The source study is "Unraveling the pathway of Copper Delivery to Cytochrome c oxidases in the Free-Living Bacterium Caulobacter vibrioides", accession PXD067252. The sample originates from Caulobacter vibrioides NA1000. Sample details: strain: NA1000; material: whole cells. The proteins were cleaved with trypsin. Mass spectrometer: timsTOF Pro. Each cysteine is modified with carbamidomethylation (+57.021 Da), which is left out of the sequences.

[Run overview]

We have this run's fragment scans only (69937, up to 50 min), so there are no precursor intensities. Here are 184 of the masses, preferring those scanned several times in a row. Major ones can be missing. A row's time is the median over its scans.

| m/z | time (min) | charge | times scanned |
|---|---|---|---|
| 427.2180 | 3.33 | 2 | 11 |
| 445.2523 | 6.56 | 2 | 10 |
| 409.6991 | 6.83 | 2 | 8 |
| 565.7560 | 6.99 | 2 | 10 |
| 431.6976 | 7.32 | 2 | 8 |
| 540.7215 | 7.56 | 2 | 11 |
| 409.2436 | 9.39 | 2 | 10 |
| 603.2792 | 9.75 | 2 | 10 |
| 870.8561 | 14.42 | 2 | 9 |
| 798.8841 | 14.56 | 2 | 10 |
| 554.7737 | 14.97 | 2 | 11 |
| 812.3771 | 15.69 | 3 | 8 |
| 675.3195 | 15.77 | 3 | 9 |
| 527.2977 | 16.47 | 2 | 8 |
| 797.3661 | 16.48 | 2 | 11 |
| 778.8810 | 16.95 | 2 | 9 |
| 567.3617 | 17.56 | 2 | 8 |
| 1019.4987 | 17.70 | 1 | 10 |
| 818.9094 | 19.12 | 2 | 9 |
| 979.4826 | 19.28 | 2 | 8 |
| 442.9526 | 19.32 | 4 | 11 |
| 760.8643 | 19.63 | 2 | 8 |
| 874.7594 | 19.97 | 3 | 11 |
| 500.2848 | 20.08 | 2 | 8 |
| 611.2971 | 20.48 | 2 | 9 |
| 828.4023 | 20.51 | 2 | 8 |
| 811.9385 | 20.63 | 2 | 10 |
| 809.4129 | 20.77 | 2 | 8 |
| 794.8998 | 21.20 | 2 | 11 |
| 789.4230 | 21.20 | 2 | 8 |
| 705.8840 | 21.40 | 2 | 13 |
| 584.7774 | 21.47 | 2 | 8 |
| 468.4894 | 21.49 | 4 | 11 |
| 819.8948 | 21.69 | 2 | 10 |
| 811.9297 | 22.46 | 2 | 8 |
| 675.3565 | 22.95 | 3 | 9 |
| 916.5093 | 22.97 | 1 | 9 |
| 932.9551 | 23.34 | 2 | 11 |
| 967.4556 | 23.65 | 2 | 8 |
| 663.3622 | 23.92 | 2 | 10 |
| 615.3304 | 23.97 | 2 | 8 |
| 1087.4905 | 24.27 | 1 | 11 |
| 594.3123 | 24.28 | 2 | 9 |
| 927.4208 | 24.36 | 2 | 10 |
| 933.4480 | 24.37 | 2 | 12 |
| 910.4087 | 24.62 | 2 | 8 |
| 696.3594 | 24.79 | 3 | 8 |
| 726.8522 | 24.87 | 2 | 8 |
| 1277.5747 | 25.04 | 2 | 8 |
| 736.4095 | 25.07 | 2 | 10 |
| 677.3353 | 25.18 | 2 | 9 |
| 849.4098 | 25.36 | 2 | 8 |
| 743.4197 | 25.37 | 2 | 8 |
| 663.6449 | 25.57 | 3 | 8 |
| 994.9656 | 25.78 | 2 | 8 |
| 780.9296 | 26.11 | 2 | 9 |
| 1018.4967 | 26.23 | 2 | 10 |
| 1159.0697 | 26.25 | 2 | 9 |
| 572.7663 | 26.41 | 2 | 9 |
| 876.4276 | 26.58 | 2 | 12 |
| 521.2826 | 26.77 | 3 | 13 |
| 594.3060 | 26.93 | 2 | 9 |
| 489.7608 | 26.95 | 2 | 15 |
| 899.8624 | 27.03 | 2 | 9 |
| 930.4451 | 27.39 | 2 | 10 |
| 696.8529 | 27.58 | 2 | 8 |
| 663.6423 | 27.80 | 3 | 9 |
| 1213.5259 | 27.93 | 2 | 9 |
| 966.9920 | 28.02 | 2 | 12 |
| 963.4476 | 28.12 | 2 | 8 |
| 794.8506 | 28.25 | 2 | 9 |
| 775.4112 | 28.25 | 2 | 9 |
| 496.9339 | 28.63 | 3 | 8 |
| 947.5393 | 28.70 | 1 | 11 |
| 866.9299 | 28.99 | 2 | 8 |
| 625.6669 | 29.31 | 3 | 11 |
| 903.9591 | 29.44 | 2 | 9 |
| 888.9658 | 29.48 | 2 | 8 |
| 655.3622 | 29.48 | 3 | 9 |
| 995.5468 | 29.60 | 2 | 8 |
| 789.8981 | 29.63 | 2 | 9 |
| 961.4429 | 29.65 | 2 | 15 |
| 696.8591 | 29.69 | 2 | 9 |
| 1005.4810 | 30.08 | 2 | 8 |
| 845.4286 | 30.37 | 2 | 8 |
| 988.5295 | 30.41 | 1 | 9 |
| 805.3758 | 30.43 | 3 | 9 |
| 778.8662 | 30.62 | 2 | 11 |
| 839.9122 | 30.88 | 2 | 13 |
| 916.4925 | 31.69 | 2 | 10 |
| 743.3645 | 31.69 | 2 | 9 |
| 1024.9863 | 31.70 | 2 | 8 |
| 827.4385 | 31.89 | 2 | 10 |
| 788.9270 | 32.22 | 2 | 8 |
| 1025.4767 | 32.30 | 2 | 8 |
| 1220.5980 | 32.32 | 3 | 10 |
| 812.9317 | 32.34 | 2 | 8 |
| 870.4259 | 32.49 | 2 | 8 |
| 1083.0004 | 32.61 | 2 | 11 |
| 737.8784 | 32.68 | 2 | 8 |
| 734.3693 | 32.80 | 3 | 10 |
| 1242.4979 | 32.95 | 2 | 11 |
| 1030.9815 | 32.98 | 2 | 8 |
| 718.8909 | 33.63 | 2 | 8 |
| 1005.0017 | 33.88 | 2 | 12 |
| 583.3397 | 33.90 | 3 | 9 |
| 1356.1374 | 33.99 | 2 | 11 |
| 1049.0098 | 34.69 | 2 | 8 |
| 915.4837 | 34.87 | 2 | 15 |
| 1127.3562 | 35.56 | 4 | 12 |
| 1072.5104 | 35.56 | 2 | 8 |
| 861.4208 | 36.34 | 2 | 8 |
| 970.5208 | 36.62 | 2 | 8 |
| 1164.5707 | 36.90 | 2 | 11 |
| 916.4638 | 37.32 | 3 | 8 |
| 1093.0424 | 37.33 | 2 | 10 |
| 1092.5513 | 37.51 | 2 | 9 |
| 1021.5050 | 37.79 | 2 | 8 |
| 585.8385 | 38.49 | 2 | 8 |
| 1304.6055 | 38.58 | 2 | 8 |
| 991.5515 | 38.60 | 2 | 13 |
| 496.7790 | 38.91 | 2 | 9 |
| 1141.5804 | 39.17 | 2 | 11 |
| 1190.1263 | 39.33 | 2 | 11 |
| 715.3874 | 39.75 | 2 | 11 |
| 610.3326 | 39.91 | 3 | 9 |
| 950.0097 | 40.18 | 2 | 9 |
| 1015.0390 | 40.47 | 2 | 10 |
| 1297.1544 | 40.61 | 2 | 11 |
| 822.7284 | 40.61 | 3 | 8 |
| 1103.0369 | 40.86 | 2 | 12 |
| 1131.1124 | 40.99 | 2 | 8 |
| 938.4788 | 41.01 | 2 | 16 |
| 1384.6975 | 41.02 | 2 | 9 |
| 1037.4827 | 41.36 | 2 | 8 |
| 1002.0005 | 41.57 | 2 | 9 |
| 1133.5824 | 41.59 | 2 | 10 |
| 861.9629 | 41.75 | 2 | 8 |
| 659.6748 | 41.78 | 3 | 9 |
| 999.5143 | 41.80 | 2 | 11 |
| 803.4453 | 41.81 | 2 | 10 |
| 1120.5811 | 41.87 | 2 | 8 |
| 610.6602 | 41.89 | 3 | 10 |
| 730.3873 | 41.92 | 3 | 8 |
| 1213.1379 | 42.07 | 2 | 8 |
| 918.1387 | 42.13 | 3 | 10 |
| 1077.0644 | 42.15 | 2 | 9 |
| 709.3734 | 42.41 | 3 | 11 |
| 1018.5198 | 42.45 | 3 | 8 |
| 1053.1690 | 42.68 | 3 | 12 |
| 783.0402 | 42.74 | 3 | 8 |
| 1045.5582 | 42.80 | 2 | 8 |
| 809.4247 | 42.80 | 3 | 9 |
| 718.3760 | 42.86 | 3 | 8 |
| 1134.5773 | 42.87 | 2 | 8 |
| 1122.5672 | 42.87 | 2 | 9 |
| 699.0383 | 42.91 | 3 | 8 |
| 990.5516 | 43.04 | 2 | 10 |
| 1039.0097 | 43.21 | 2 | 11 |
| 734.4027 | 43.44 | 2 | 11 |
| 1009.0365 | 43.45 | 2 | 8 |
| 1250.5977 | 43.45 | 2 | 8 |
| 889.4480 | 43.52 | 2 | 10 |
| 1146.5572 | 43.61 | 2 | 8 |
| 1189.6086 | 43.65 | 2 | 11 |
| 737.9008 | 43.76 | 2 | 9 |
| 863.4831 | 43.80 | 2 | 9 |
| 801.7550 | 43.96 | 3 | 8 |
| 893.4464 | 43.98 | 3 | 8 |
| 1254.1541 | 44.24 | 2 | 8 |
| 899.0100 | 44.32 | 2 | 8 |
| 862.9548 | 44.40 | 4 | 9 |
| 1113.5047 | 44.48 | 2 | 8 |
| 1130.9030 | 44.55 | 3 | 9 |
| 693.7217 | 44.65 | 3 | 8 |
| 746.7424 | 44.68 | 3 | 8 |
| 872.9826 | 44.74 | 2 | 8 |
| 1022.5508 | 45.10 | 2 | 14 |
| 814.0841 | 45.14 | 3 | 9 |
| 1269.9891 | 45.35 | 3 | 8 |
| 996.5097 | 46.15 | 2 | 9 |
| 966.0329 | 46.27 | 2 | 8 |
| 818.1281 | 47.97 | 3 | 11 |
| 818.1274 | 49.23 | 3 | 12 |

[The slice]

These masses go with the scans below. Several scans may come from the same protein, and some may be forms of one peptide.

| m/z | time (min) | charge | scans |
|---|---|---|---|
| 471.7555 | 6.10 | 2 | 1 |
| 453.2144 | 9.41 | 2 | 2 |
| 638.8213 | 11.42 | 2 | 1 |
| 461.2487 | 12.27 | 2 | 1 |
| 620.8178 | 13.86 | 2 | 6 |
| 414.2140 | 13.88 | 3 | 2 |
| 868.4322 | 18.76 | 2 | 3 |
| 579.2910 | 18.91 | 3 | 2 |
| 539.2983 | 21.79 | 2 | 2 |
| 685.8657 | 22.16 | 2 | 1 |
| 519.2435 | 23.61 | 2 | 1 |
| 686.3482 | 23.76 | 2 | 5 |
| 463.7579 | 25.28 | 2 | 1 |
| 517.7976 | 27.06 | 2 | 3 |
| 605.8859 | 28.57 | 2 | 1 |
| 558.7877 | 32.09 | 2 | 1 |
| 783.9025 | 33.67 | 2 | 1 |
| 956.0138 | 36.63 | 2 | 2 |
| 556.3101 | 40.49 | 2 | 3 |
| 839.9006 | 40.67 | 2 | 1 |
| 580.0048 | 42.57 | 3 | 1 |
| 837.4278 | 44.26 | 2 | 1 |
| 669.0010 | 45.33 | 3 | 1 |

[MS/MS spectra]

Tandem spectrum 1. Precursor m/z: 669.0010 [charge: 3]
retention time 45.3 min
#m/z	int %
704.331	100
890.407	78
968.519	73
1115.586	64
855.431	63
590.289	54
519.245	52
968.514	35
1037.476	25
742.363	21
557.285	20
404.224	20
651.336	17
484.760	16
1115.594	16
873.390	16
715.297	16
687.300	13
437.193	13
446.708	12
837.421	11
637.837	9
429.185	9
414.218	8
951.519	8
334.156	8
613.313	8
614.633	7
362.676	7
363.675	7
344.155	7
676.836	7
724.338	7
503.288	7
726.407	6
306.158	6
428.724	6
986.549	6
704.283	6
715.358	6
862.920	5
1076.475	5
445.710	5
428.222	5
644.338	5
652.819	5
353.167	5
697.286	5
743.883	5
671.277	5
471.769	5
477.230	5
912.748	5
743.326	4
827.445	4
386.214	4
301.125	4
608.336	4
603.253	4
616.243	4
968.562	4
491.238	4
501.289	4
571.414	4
Peaks accounted for: 404.224: y3 +QTR, 519.245: y4 +D, 590.289: y5 +A, 704.331: y6 +N, 890.407: y7 +W, 445.710: y7^2+, 1037.476: y8 +F, 855.431: b7, 428.222: b7^2+, 968.519: b8 +L, 484.760: b8^2+, 1115.586: b9 +F, 651.336: b10^2+ +W, 743.883: b12^2+ +NA, 386.214: y3-H2O, 687.300: y6-NH3, 344.155: y6-NH3^2+, 873.390: y7-NH3, 437.193: y7-NH3^2+, 724.338: b6-H2O, 362.676: b6-H2O^2+, 837.421: b7-H2O, 827.445: a7, 306.158: int(FW-CO), 334.156: int(FW)
Proposed peptide: EPRPFDLLFWNADQTR
ID confidence: near certain
Other candidates: none close
Protein: Poly(3-hydroxyalkanoate) polymerase (CCNA_01444, A0A0H3C9D4)

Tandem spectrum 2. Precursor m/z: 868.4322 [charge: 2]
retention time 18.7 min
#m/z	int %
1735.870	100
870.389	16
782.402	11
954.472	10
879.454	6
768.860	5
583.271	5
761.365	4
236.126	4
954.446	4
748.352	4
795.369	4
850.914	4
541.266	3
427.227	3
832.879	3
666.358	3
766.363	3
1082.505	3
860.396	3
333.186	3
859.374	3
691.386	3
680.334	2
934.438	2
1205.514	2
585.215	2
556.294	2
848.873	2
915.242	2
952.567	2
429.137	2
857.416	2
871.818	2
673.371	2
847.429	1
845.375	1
Peaks accounted for: 333.186: y3 +SAR, 857.416: y8, 954.472: y9 +P, 1082.505: y10 +Q, 768.860: y14^2+, 541.266: b5, 782.402: b7 +IQ, 879.454: b8 +P
Proposed peptide: AKPEDIQPPPQSDSAR
ID confidence: very likely
Other candidates: none close
Protein: Poly(3-hydroxyalkanoate) polymerase (CCNA_01444, A0A0H3C9D4)

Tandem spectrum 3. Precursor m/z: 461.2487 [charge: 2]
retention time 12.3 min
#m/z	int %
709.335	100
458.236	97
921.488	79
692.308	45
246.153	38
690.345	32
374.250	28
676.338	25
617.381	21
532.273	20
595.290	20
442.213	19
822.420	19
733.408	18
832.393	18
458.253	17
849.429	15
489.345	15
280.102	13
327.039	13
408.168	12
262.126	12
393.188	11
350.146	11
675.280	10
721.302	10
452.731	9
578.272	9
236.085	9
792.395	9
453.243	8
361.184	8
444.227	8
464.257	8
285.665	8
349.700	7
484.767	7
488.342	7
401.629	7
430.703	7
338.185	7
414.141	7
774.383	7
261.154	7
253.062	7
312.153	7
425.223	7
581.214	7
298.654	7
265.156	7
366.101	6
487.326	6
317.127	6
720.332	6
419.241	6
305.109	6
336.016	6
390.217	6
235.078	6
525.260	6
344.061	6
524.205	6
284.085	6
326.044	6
Peaks accounted for: 246.153: y2 +AR, 361.184: y3 +D, 458.236: y4 +P, 595.290: y5 +H, 709.335: y6 +N, 822.420: y7 +I, 464.257: b4, 676.338: b6 +PD, 578.272: y5-NH3, 692.308: y6-NH3, 452.731: parent-NH3^2+, 921.488: parent, 350.146: int(HPD)
Proposed peptide: VINHPDAR
ID confidence: near certain
Other candidates: none close
Protein: Poly(3-hydroxyalkanoate) polymerase (CCNA_01444, A0A0H3C9D4)

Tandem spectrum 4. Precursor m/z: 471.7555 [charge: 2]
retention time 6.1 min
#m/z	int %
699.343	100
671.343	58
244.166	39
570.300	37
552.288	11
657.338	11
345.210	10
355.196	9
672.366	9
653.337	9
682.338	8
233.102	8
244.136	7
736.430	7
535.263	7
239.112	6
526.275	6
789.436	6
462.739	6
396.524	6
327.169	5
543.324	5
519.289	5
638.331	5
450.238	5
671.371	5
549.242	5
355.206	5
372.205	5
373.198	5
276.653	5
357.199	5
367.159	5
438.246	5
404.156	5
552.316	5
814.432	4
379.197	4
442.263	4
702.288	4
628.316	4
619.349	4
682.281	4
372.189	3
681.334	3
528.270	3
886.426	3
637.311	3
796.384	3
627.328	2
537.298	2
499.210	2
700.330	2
Peaks accounted for: 244.166: y2 +PK, 244.136: b2 +SR, 372.205: b3 +Q, 570.300: b5 +PT, 699.343: b6 +E, 796.384: b7 +P, 355.196: y3-H2O, 682.338: y6-NH3, 552.288: b5-H2O, 276.653: b5-H2O^2+, 681.334: b6-H2O, 671.343: a6, 462.739: parent-H2O^2+, 327.169: int(QPT)
Proposed peptide: SRQPTEPK
ID confidence: very likely
Other candidates: none close
Protein: LacI-family transcriptional regulator SucR (CCNA_01195, A0A0H3C7J3)

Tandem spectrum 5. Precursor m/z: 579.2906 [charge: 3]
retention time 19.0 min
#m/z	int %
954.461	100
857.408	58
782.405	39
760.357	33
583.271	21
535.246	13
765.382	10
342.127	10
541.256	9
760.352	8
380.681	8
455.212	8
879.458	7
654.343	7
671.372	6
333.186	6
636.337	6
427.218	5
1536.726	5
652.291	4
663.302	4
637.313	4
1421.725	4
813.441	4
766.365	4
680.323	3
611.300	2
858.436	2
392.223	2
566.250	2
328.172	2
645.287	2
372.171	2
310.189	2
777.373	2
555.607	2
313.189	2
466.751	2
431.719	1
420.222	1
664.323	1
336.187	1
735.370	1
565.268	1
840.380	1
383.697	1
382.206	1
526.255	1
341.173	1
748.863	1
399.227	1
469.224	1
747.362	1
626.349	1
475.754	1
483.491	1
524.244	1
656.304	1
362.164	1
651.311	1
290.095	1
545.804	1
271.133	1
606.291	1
Same neutral mass as scan 2, in a different charge state and at about the same time. The peaks in common include scan 2's b5, b7, b8, y3, y8 and y9.
Peaks accounted for: 333.186: y3 +SAR, 535.246: y5 +SD, 663.302: y6 +Q, 760.357: y7 +P, 380.681: y7^2+, 857.408: y8 +P, 954.461: y9 +P, 1536.726: y14, 555.607: y15^3+ +K, 541.256: b5, 271.133: b5^2+, 654.343: b6 +I, 782.405: b7 +Q, 879.458: b8 +P, 645.287: y6-H2O, 372.171: y7-NH3^2+, 840.380: y8-NH3, 469.224: y9-NH3^2+, 636.337: b6-H2O, 637.313: b6-NH3, 765.382: b7-NH3, 431.719: b8-NH3^2+, 626.349: a6, 290.095: int(SDS), 342.127: int(PED), 420.222: int(QPPP), 455.212: int(PEDI), 583.271: int(PEDIQ), 680.323: int(PEDIQP)
Proposed peptide: AKPEDIQPPPQSDSAR
ID confidence: near certain
Other candidates: none close
Protein: Poly(3-hydroxyalkanoate) polymerase (CCNA_01444, A0A0H3C9D4)

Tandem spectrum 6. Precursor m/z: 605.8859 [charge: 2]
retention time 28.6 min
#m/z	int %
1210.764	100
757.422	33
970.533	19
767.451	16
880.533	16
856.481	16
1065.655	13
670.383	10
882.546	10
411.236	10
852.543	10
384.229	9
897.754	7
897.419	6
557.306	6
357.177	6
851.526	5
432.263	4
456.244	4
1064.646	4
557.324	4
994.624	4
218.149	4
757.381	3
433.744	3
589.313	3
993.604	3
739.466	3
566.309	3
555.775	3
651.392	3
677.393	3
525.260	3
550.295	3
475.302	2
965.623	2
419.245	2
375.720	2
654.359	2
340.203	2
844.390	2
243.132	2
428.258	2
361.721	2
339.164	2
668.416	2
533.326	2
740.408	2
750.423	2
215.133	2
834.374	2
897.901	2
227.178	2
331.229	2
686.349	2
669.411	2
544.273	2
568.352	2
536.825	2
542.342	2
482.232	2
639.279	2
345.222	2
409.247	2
Peaks accounted for: 218.149: y2 +AK, 331.229: y3 +I, 767.451: b7, 384.229: b7^2+, 880.533: b8 +L, 993.604: b9 +I, 1064.646: b10 +A, 739.466: y7-NH3, 566.309: b5-NH3, 340.203: b6-NH3^2+, 750.423: b7-NH3, 375.720: b7-NH3^2+, 432.263: b8-NH3^2+, 852.543: a8, 965.623: a9, 1210.764: parent
Proposed peptide: LRGQQLALIAK
ID confidence: very likely
Other candidates: none close
Protein: Parvulin-like PPIase (CCNA_01759, A0A0H3C8Y4)

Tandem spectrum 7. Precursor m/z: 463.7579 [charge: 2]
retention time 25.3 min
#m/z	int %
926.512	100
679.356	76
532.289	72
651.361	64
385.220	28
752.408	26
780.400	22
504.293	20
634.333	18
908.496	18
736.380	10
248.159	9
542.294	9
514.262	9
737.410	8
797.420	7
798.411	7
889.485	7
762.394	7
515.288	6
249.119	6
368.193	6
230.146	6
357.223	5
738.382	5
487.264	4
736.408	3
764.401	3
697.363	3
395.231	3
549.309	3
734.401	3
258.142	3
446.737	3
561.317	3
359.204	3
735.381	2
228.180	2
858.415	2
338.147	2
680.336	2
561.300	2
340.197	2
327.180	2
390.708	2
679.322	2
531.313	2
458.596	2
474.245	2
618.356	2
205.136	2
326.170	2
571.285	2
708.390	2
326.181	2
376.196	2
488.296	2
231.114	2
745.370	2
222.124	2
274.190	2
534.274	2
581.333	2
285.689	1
Peaks accounted for: 248.159: y2 +TK, 395.231: y3 +F, 542.294: y4 +F, 385.220: b3 +RVE, 532.289: b4 +F, 679.356: b5 +F, 780.400: b6 +T, 390.708: b6^2+, 230.146: y2-H2O, 752.408: y6-H2O, 368.193: b3-NH3, 762.394: b6-H2O, 228.180: a2, 357.223: a3, 504.293: a4, 651.361: a5, 926.512: parent
Proposed peptide: RVEFFTK
ID confidence: very likely
Other candidates: none close
Protein: Poly(3-hydroxyalkanoate) polymerase (CCNA_01444, A0A0H3C9D4)

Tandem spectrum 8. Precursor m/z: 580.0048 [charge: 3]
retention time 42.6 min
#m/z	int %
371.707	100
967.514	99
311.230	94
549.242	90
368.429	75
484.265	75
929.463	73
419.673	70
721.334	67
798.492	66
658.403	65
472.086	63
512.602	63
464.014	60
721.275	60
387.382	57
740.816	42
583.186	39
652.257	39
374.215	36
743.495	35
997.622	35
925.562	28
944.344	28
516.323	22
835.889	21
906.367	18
Peaks accounted for: 516.323: y4, 371.707: y6^2+ +PE, 967.514: y9 +PGA, 484.265: y9^2+, 658.403: b6, 925.562: b9 +LPG
Proposed peptide: RIAFLGLPGAPEVELR
ID confidence: very likely
Other candidates: none close
Protein: LacI-family transcriptional regulator SucR (CCNA_01195, A0A0H3C7J3)

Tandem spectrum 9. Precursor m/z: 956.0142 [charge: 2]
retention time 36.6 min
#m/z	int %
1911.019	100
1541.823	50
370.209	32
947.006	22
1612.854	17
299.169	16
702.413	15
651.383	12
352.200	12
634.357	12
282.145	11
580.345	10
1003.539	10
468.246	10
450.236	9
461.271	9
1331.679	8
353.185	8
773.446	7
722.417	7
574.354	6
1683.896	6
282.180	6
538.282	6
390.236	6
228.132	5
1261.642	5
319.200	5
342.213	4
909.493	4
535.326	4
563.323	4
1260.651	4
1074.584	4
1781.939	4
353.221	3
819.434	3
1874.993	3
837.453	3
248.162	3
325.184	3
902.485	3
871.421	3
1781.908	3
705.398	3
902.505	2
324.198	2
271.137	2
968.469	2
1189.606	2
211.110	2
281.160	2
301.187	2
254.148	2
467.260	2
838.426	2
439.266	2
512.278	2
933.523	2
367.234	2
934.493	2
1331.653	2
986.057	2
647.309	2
Peaks accounted for: 248.162: y2 +TK, 319.200: y3 +A, 390.236: y4 +A, 461.271: y5 +A, 574.354: y6 +I, 702.413: y7 +Q, 773.446: y8 +A, 902.485: y9 +E, 1003.539: y10 +T, 1074.584: y11 +A, 1189.606: y12 +D, 1260.651: y13 +A, 1331.679: y14 +A, 1541.823: y16 +PL, 1612.854: y17 +A, 1683.896: y18 +A, 228.132: b2 +QV, 299.169: b3 +A, 370.209: b4 +A, 467.260: b5 +P, 580.345: b6 +L, 651.383: b7 +A, 722.417: b8 +A, 837.453: b9 +D, 301.187: y3-H2O, 211.110: b2-NH3, 281.160: b3-H2O, 282.145: b3-NH3, 352.200: b4-H2O, 353.185: b4-NH3, 450.236: b5-NH3, 563.323: b6-NH3, 634.357: b7-NH3, 705.398: b8-NH3, 819.434: b9-H2O, 342.213: a4, 439.266: a5, 947.006: parent-H2O^2+, 1911.019: parent, 282.180: int(APL), 353.221: int(AAPL), 468.246: int(PLAAD)
Proposed peptide: QVAAPLAADATEAQIAAATK
ID confidence: near certain
Other candidates: none close
Protein: Parvulin-like PPIase (CCNA_01759, A0A0H3C8Y4)

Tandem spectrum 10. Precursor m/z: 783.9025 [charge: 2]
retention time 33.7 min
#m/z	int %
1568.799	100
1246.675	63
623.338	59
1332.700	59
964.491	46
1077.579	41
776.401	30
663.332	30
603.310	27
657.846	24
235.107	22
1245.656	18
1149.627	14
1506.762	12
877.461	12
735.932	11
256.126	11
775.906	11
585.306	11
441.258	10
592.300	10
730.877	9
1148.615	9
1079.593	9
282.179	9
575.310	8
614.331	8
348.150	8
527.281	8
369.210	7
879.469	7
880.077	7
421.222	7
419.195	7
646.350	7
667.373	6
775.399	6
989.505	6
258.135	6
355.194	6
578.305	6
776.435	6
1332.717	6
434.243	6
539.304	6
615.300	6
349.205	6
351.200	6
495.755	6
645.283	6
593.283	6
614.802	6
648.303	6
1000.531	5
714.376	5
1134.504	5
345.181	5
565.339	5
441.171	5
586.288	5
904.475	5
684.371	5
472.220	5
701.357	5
Peaks accounted for: 349.205: y3 +TTK, 592.300: y5 +QD, 663.332: y6 +A, 776.401: y7 +I, 877.461: y8 +T, 964.491: y9 +S, 1077.579: y10 +L, 1148.615: y11 +A, 1245.656: y12 +P, 623.338: y12^2+, 1332.700: y13 +S, 235.107: b2 +YA, 419.195: b4 +SP, 603.310: b6 +AL, 904.475: b9 +STI, 614.331: y12-H2O^2+, 657.846: y13-H2O^2+, 472.220: b5-H2O, 585.306: b6-H2O, 775.399: parent-NH3^2+, 282.179: int(PAL), 369.210: int(SPAL), 775.906: parent-NH3^2+ M+1
Proposed peptide: YASPALSTIAQDTTK
ID confidence: near certain
Other candidates: none close
Protein: CelR-family transcriptional regulator (CCNA_02367, A0A0H3CA99)

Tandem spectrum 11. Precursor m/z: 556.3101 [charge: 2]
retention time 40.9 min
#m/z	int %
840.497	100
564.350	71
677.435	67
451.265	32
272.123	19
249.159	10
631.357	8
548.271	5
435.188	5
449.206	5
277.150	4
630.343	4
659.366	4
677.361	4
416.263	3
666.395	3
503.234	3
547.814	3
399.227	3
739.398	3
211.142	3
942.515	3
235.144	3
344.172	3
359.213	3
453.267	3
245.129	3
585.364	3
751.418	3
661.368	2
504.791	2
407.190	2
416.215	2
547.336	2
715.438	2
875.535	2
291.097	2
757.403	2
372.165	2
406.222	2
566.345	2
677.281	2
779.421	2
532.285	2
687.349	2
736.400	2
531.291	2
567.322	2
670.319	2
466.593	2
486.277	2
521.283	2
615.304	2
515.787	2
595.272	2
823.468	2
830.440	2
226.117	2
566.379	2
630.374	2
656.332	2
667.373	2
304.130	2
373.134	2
Peaks accounted for: 451.265: y3 +YLR, 564.350: y4 +I, 677.435: y5 +I, 840.497: y6 +Y, 272.123: b3 +DGV, 435.188: b4 +Y, 548.271: b5 +I, 823.468: y6-NH3, 407.190: a4
Proposed peptide: DGVYIIYLR
ID confidence: near certain
Other candidates: none close
Protein: Parvulin-like PPIase (CCNA_01759, A0A0H3C8Y4)

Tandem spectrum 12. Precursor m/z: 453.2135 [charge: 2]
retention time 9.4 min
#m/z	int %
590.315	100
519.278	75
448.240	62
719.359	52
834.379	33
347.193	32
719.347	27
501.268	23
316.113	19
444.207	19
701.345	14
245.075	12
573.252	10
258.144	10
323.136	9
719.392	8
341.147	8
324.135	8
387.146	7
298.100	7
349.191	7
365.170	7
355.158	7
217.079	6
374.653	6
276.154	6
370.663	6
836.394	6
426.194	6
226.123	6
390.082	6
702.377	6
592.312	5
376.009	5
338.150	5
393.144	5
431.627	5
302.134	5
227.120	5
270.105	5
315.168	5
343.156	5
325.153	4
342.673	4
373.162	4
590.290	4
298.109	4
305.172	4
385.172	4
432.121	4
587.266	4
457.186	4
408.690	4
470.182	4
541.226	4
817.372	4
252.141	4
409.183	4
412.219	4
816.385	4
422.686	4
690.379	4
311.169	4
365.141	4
Peaks accounted for: 276.154: y2 +EK, 347.193: y3 +A, 448.240: y4 +T, 519.278: y5 +A, 590.315: y6 +A, 719.359: y7 +E, 834.379: y8 +D, 316.113: b3 +ADE, 387.146: b4 +A, 258.144: y2-H2O, 501.268: y5-H2O, 701.345: y7-H2O, 816.385: y8-H2O, 817.372: y8-NH3, 408.690: y8-H2O^2+, 409.183: y8-NH3^2+, 298.100: b3-H2O, 541.226: b6-H2O, 444.207: parent-H2O^2+, 245.075: int(DE), 302.134: int(TAE), 315.168: int(AATA)
Proposed peptide: ADEAATAEK
ID confidence: near certain
Other candidates: none close
Protein: Poly(3-hydroxyalkanoate) polymerase (CCNA_01444, A0A0H3C9D4)

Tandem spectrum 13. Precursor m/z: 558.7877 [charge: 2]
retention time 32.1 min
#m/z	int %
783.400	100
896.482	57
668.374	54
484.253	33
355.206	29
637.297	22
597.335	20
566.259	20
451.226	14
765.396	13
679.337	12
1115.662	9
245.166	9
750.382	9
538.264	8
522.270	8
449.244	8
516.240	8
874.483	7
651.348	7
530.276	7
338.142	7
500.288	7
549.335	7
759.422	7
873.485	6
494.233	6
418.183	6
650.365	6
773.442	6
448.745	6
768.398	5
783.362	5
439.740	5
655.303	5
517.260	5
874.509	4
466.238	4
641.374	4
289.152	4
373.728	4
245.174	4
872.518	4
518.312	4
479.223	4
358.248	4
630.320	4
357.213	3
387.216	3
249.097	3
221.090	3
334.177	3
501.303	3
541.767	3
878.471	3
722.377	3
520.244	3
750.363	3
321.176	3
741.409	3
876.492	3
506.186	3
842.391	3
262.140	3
Peaks accounted for: 355.206: y3 +HAK, 484.253: y4 +E, 597.335: y5 +L, 668.374: y6 +A, 783.400: y7 +D, 896.482: y8 +L, 448.745: y8^2+, 530.276: y9^2+ +Y, 221.090: b2 +GY, 334.177: b3 +L, 520.244: b5 +DA, 466.238: y4-H2O, 650.365: y6-H2O, 651.348: y6-NH3, 765.396: y7-H2O, 878.471: y8-H2O, 439.740: y8-H2O^2+, 451.226: int(ALEH)
Proposed peptide: GYLDALEHAK
ID confidence: near certain
Other candidates: none close
Protein: CelR-family transcriptional regulator (CCNA_02367, A0A0H3CA99)

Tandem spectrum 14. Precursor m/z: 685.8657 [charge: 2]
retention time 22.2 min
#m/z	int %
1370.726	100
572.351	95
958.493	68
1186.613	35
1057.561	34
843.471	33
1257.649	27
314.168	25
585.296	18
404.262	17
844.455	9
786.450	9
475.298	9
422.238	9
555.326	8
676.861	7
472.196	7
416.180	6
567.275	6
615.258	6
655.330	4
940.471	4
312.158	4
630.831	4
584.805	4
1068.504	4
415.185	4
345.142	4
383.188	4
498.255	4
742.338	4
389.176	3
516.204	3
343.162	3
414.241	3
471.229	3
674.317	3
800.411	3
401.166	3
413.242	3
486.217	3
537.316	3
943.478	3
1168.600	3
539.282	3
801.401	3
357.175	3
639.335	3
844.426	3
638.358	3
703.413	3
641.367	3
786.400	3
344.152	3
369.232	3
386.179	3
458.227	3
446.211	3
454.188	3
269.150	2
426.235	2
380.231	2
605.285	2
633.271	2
Peaks accounted for: 404.262: y3 +TKR, 475.298: y4 +A, 572.351: y5 +P, 786.450: y7 +VD, 843.471: y8 +G, 422.238: y8^2+, 958.493: y9 +D, 1057.561: y10 +V, 1186.613: y11 +E, 1257.649: y12 +A, 314.168: b3 +IAE, 413.242: b4 +V, 585.296: b6 +DG, 1068.504: b11, 555.326: y5-NH3, 940.471: y9-H2O, 471.229: y9-NH3^2+, 1168.600: y11-H2O, 584.805: y11-H2O^2+, 567.275: b6-H2O, 676.861: parent-H2O^2+, 1370.726: parent, 312.158: int(VDP), 401.166: int(EVDG), 415.185: int(AEVD)
Proposed peptide: IAEVDGVDPATKR
ID confidence: near certain
Other candidates: none close
Protein: Poly(3-hydroxyalkanoate) polymerase (CCNA_01444, A0A0H3C9D4)

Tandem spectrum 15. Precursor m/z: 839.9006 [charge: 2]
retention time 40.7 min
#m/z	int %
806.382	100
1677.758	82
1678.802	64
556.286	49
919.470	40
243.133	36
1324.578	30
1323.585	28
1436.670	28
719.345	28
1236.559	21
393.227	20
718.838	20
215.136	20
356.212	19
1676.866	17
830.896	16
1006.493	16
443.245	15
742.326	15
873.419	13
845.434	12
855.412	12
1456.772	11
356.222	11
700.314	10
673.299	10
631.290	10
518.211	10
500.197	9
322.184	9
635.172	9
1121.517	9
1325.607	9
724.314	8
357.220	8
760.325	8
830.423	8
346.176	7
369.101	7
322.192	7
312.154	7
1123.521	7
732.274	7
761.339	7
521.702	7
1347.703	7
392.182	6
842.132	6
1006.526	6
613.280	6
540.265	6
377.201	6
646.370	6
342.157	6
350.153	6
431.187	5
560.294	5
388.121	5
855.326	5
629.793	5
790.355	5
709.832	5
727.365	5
Peaks accounted for: 322.184: y2 +FR, 393.227: y3 +A, 556.286: y4 +Y, 719.345: y5 +Y, 806.382: y6 +S, 919.470: y7 +L, 1006.493: y8 +S, 1121.517: y9 +D, 1236.559: y10 +D, 1323.585: y11 +S, 1436.670: y12 +L, 718.838: y12^2+, 243.133: b2 +LE, 356.222: b3 +L, 443.245: b4 +S, 673.299: b6 +DD, 760.325: b7 +S, 873.419: b8 +L, 1123.521: b10 +SY, 709.832: y12-H2O^2+, 540.265: b5-H2O, 742.326: b7-H2O, 855.412: b8-H2O, 215.136: a2, 830.896: parent-H2O^2+, 1678.802: parent, 1324.578: y11 M+1
Proposed peptide: LELSDDSLSYYAFR
ID confidence: near certain
Other candidates: none close
Protein: Uncharacterized protein (CCNA_03014, A0A0H3CB71)

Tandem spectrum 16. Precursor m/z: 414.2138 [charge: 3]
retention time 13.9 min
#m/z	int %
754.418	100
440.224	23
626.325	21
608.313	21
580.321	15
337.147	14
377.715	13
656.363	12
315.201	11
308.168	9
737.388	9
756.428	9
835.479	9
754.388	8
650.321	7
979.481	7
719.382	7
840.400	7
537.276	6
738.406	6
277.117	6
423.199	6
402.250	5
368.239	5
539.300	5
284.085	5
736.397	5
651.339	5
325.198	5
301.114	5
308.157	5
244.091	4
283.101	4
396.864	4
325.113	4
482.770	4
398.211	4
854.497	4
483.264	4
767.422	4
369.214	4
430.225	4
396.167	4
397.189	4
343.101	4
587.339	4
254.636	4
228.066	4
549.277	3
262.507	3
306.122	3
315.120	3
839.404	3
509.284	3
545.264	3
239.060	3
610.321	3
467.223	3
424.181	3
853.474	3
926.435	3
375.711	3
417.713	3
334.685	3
Peaks accounted for: 315.201: y3 +PAK, 430.225: y4 +D, 754.418: y7 +PAR, 377.715: y7^2+, 853.474: y8 +V, 926.435: b9, 736.397: y7-H2O, 737.388: y7-NH3, 835.479: y8-H2O, 482.770: y9-NH3^2+, 301.114: int(GDQ), 325.198: int(PAR), 440.224: int(PARD), 537.276: int(PARDP), 608.313: int(PARDPA)
Proposed peptide: SGDQVPARDPAK
ID confidence: very likely
Other candidates: none close
Protein: Poly(3-hydroxyalkanoate) polymerase (CCNA_01444, A0A0H3C9D4)

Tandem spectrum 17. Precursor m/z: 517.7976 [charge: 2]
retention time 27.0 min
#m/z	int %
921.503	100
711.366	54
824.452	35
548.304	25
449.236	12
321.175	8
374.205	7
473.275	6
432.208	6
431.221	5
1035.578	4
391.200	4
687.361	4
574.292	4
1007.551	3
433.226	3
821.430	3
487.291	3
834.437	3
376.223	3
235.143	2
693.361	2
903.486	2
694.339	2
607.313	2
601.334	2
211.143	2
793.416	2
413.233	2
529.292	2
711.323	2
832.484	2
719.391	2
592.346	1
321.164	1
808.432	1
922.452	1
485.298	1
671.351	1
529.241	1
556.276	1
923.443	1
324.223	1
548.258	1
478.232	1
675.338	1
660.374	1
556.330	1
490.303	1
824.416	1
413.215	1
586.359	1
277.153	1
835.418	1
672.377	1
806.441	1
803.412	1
Peaks accounted for: 321.175: y3 +SSK, 449.236: y4 +Q, 548.304: y5 +V, 711.366: y6 +Y, 824.452: y7 +I, 921.503: y8 +P, 211.143: b2 +IP, 324.223: b3 +I, 487.291: b4 +Y, 586.359: b5 +V, 431.221: y4-H2O, 432.208: y4-NH3, 693.361: y6-H2O, 694.339: y6-NH3, 806.441: y7-H2O, 903.486: y8-H2O, 277.153: int(IY), 374.205: int(PIY), 376.223: int(IYV), 391.200: int(YVQ), 473.275: int(PIYV), 478.232: int(YVQS), 601.334: int(PIYVQ)
Proposed peptide: IPIYVQSSK
ID confidence: near certain
Other candidates: none close
Protein: Poly(3-hydroxyalkanoate) polymerase (CCNA_01444, A0A0H3C9D4)

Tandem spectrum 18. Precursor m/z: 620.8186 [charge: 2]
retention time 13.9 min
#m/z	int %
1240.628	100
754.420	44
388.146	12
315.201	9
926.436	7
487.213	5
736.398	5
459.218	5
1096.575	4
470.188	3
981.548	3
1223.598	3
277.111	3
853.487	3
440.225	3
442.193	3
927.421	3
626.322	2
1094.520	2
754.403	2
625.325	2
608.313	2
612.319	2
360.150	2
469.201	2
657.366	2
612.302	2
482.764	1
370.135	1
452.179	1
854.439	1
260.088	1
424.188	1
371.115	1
Same neutral mass as scan 16, at another charge and at about the same time. The peaks in common include that scan's b9, y3, y7 and y8.
Peaks accounted for: 315.201: y3 +PAK, 657.366: y6 +ARD, 754.420: y7 +P, 853.487: y8 +V, 981.548: y9 +Q, 1096.575: y10 +D, 260.088: b3 +SGD, 388.146: b4 +Q, 487.213: b5 +V, 926.436: b9, 1094.520: b11 +PA, 482.764: y9-NH3^2+, 370.135: b4-H2O, 371.115: b4-NH3, 469.201: b5-H2O, 470.188: b5-NH3, 360.150: a4, 459.218: a5, 612.302: parent-NH3^2+, 1240.628: parent, 440.225: int(PARD), 608.313: int(PARDPA)
Proposed peptide: SGDQVPARDPAK
ID confidence: near certain
Other candidates: none close
Protein: Poly(3-hydroxyalkanoate) polymerase (CCNA_01444, A0A0H3C9D4)

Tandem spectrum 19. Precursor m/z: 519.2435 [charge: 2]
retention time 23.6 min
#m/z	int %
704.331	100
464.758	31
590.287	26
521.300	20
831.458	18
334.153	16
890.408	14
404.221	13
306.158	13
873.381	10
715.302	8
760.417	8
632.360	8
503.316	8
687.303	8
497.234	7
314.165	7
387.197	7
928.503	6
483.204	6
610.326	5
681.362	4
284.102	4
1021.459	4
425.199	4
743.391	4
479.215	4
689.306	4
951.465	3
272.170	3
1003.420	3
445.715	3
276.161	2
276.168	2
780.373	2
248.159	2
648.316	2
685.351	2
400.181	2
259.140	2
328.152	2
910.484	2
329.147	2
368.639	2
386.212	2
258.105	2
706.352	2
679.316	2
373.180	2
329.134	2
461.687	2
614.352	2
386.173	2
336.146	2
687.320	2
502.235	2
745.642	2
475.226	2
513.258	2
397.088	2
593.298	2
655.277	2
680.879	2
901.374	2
Compared with scan 1, the neutral mass is about 967.51 Da lighter. Recurring here: that scan's y3, y5, y6, y7 and y7^2+.
Peaks accounted for: 276.168: y2 +TR, 404.221: y3 +Q, 590.287: y5 +AD, 704.331: y6 +N, 890.408: y7 +W, 445.715: y7^2+, 334.153: b2 +FW, 259.140: y2-NH3, 386.212: y3-H2O, 387.197: y3-NH3, 687.303: y6-NH3, 873.381: y7-NH3, 306.158: a2
Proposed peptide: FWNADQTR
ID confidence: near certain
Other candidates: none close
Protein: Poly(3-hydroxyalkanoate) polymerase (CCNA_01444, A0A0H3C9D4)

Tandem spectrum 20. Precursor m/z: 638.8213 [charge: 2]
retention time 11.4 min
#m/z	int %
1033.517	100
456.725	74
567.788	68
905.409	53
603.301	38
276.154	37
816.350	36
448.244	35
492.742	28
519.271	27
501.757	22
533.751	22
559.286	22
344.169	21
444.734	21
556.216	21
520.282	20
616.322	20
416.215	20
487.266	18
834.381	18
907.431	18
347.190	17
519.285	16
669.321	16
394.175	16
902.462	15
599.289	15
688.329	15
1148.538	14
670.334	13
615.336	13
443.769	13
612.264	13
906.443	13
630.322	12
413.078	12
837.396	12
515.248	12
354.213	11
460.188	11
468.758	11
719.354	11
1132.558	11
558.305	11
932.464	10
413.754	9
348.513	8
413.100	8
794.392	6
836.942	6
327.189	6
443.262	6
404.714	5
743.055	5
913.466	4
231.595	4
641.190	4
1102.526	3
Against scan 12, the neutral mass is about 371.22 Da heavier. Shared peaks include scan 12's y2, y3, y4, y5, y7 and y8.
Peaks accounted for: 276.154: y2 +EK, 347.190: y3 +A, 448.244: y4 +T, 519.271: y5 +A, 719.354: y7 +EA, 834.381: y8 +D, 905.409: y9 +A, 1033.517: y10 +K, 567.788: y11^2+ +T, 603.301: y12^2+ +A, 443.262: b5, 344.169: b7^2+ +DE, 354.213: b4-H2O, 669.321: b7-H2O, 456.725: b10-H2O^2+, 492.742: b11-NH3^2+, 630.322: parent-NH3^2+, 416.215: int(TKAD)
Proposed peptide: AATKADEAATAEK
ID confidence: near certain
Other candidates: none close
Protein: Poly(3-hydroxyalkanoate) polymerase (CCNA_01444, A0A0H3C9D4)

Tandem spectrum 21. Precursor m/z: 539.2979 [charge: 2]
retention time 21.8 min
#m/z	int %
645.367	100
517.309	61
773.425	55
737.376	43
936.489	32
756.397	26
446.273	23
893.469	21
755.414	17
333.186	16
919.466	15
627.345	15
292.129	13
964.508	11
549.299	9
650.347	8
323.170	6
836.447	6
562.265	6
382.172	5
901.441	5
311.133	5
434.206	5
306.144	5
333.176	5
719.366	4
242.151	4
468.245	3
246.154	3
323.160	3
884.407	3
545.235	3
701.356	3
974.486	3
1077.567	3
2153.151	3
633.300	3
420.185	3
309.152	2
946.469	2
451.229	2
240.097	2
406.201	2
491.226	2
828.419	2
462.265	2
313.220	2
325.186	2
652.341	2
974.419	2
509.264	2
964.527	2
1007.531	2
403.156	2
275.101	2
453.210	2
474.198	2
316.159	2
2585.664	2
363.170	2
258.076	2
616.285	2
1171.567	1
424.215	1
Peaks accounted for: 462.265: y4, 549.299: y5 +S, 650.347: y6 +T, 737.376: y7 +S, 836.447: y8 +V, 893.469: y9 +G, 964.508: y10 +A, 242.151: b3 +LAG, 719.366: y7-H2O
Proposed peptide: LAGVSTSTVSR
ID confidence: near certain
Other candidates: none close
Protein: LacI-family transcriptional regulator SucR (CCNA_01195, A0A0H3C7J3)
Probable co-eluting peptide: AAYQQALSAR, charge 2, m/z 539.79; its peaks: 246.154: y2, 306.144: b3, 333.186: y3, 434.206: b4, 446.273: y4, 517.309: y5, 562.265: b5, 633.300: b6, 645.367: y6, 773.425: y7, 936.489: y8, 1007.531: y9

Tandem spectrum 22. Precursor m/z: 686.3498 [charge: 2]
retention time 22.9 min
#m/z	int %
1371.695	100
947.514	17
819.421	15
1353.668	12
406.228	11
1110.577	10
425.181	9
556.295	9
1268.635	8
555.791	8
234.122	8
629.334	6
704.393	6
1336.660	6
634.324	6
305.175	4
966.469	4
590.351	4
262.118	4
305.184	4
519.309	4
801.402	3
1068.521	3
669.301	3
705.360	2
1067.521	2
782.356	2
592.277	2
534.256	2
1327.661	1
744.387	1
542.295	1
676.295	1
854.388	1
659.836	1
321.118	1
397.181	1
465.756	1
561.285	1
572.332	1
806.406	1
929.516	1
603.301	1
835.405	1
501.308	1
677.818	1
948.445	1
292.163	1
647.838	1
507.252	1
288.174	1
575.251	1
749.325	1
Peaks accounted for: 305.184: y3 +TGK, 406.228: y4 +T, 519.309: y5 +L, 590.351: y6 +A, 704.393: y7 +N, 819.421: y8 +D, 947.514: y9 +K, 1110.577: y10 +Y, 555.791: y10^2+, 629.334: y11^2+ +F, 262.118: b2 +NF, 425.181: b3 +Y, 782.356: b6 +KDN, 966.469: b8 +AL, 1067.521: b9 +T, 534.256: b9^2+, 501.308: y5-H2O, 572.332: y6-H2O, 801.402: y8-H2O, 929.516: y9-H2O, 948.445: b8-H2O, 234.122: a2, 397.181: a3, 1371.695: parent, 292.163: int(YK), 556.295: y10^2+ M+1
Proposed peptide: NFYKDNALTTGK
ID confidence: near certain
Other candidates: none close
Protein: Poly(3-hydroxyalkanoate) polymerase (CCNA_01444, A0A0H3C9D4)

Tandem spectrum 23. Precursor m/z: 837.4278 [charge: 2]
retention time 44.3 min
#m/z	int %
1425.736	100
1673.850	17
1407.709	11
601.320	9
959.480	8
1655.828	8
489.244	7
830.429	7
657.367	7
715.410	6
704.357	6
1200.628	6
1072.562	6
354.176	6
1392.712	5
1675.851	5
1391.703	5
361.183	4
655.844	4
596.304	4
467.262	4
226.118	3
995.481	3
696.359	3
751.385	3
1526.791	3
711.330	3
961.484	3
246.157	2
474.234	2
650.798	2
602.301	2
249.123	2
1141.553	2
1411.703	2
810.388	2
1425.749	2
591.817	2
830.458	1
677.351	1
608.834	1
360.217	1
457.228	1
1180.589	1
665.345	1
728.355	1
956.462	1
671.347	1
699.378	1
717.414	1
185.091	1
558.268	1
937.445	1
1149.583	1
Peaks accounted for: 246.157: y2 +AR, 361.183: y3 +D, 489.244: y4 +Q, 715.410: y6 +IL, 830.429: y7 +D, 959.480: y8 +E, 1072.562: y9 +I, 1200.628: y10 +Q, 1425.736: y12 +PQ, 1526.791: y13 +T, 249.123: b2 +FT, 474.234: b4 +PQ, 602.301: b5 +Q, 591.817: y10-H2O^2+, 655.844: y11-H2O^2+, 1407.709: y12-H2O, 704.357: y12-H2O^2+, 1673.850: parent, 226.118: int(PQ), 354.176: int(PQQ), 467.262: int(PQQI), 596.304: int(PQQIE), 711.330: int(PQQIED)
Proposed peptide: FTPQQIEDILQDAR
ID confidence: near certain
Other candidates: none close
Protein: Uncharacterized protein (CCNA_03014, A0A0H3CB71)

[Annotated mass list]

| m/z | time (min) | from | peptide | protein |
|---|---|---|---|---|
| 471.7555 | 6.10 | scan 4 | SRQPTEPK | LacI-family transcriptional regulator SucR (A0A0H3C7J3) |
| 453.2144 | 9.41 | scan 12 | ADEAATAEK | Poly(3-hydroxyalkanoate) polymerase (A0A0H3C9D4) |
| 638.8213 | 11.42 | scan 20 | AATKADEAATAEK | Poly(3-hydroxyalkanoate) polymerase (A0A0H3C9D4) |
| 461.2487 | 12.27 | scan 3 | VINHPDAR | Poly(3-hydroxyalkanoate) polymerase (A0A0H3C9D4) |
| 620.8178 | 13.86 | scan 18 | SGDQVPARDPAK | Poly(3-hydroxyalkanoate) polymerase (A0A0H3C9D4) |
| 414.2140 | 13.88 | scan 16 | SGDQVPARDPAK | Poly(3-hydroxyalkanoate) polymerase (A0A0H3C9D4) |
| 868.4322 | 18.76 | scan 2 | AKPEDIQPPPQSDSAR | Poly(3-hydroxyalkanoate) polymerase (A0A0H3C9D4) |
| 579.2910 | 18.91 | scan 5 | AKPEDIQPPPQSDSAR | Poly(3-hydroxyalkanoate) polymerase (A0A0H3C9D4) |
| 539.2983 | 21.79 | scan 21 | LAGVSTSTVSR | LacI-family transcriptional regulator SucR (A0A0H3C7J3) |
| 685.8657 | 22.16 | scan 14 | IAEVDGVDPATKR | Poly(3-hydroxyalkanoate) polymerase (A0A0H3C9D4) |
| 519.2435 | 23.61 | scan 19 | FWNADQTR | Poly(3-hydroxyalkanoate) polymerase (A0A0H3C9D4) |
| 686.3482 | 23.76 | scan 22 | NFYKDNALTTGK | Poly(3-hydroxyalkanoate) polymerase (A0A0H3C9D4) |
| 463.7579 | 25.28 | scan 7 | RVEFFTK | Poly(3-hydroxyalkanoate) polymerase (A0A0H3C9D4) |
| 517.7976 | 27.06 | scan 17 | IPIYVQSSK | Poly(3-hydroxyalkanoate) polymerase (A0A0H3C9D4) |
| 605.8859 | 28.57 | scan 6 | LRGQQLALIAK | Parvulin-like PPIase (A0A0H3C8Y4) |
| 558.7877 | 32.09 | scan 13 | GYLDALEHAK | CelR-family transcriptional regulator (A0A0H3CA99) |
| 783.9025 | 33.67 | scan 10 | YASPALSTIAQDTTK | CelR-family transcriptional regulator (A0A0H3CA99) |
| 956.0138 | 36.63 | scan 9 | QVAAPLAADATEAQIAAATK | Parvulin-like PPIase (A0A0H3C8Y4) |
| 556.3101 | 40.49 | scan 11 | DGVYIIYLR | Parvulin-like PPIase (A0A0H3C8Y4) |
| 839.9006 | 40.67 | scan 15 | LELSDDSLSYYAFR | Uncharacterized protein (A0A0H3CB71) |
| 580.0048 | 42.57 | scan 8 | RIAFLGLPGAPEVELR | LacI-family transcriptional regulator SucR (A0A0H3C7J3) |
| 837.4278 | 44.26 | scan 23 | FTPQQIEDILQDAR | Uncharacterized protein (A0A0H3CB71) |
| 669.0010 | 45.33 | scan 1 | EPRPFDLLFWNADQTR | Poly(3-hydroxyalkanoate) polymerase (A0A0H3C9D4) |

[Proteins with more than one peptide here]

- Scans 1, 2, 3, 5, 7, 12, 14, 16, 17, 18, 19, 20 and 22: 11 peptides of Poly(3-hydroxyalkanoate) polymerase (CCNA_01444, A0A0H3C9D4). These scans cover residues 14-26, 42-57, 213-232, 499-514, 526-537, 552-560, 594-601 and 641-652 of its 672 residues.
- Scans 4, 8 and 21: 3 peptides of LacI-family transcriptional regulator SucR (CCNA_01195, A0A0H3C7J3). These scans cover residues 2-9, 21-31 and 194-209 of its 341 residues.
- Scans 6, 9 and 11: 3 peptides of Parvulin-like PPIase (CCNA_01759, A0A0H3C8Y4). These scans cover residues 293-301, 316-335 and 424-434 of its 449 residues.
- Scans 10 and 13: 2 peptides of CelR-family transcriptional regulator (CCNA_02367, A0A0H3CA99). These scans cover residues 231-240 and 314-328 of its 362 residues.
- Scans 15 and 23: 2 peptides of Uncharacterized protein (CCNA_03014, A0A0H3CB71). These scans cover residues 113-126 and 223-236 of its 297 residues.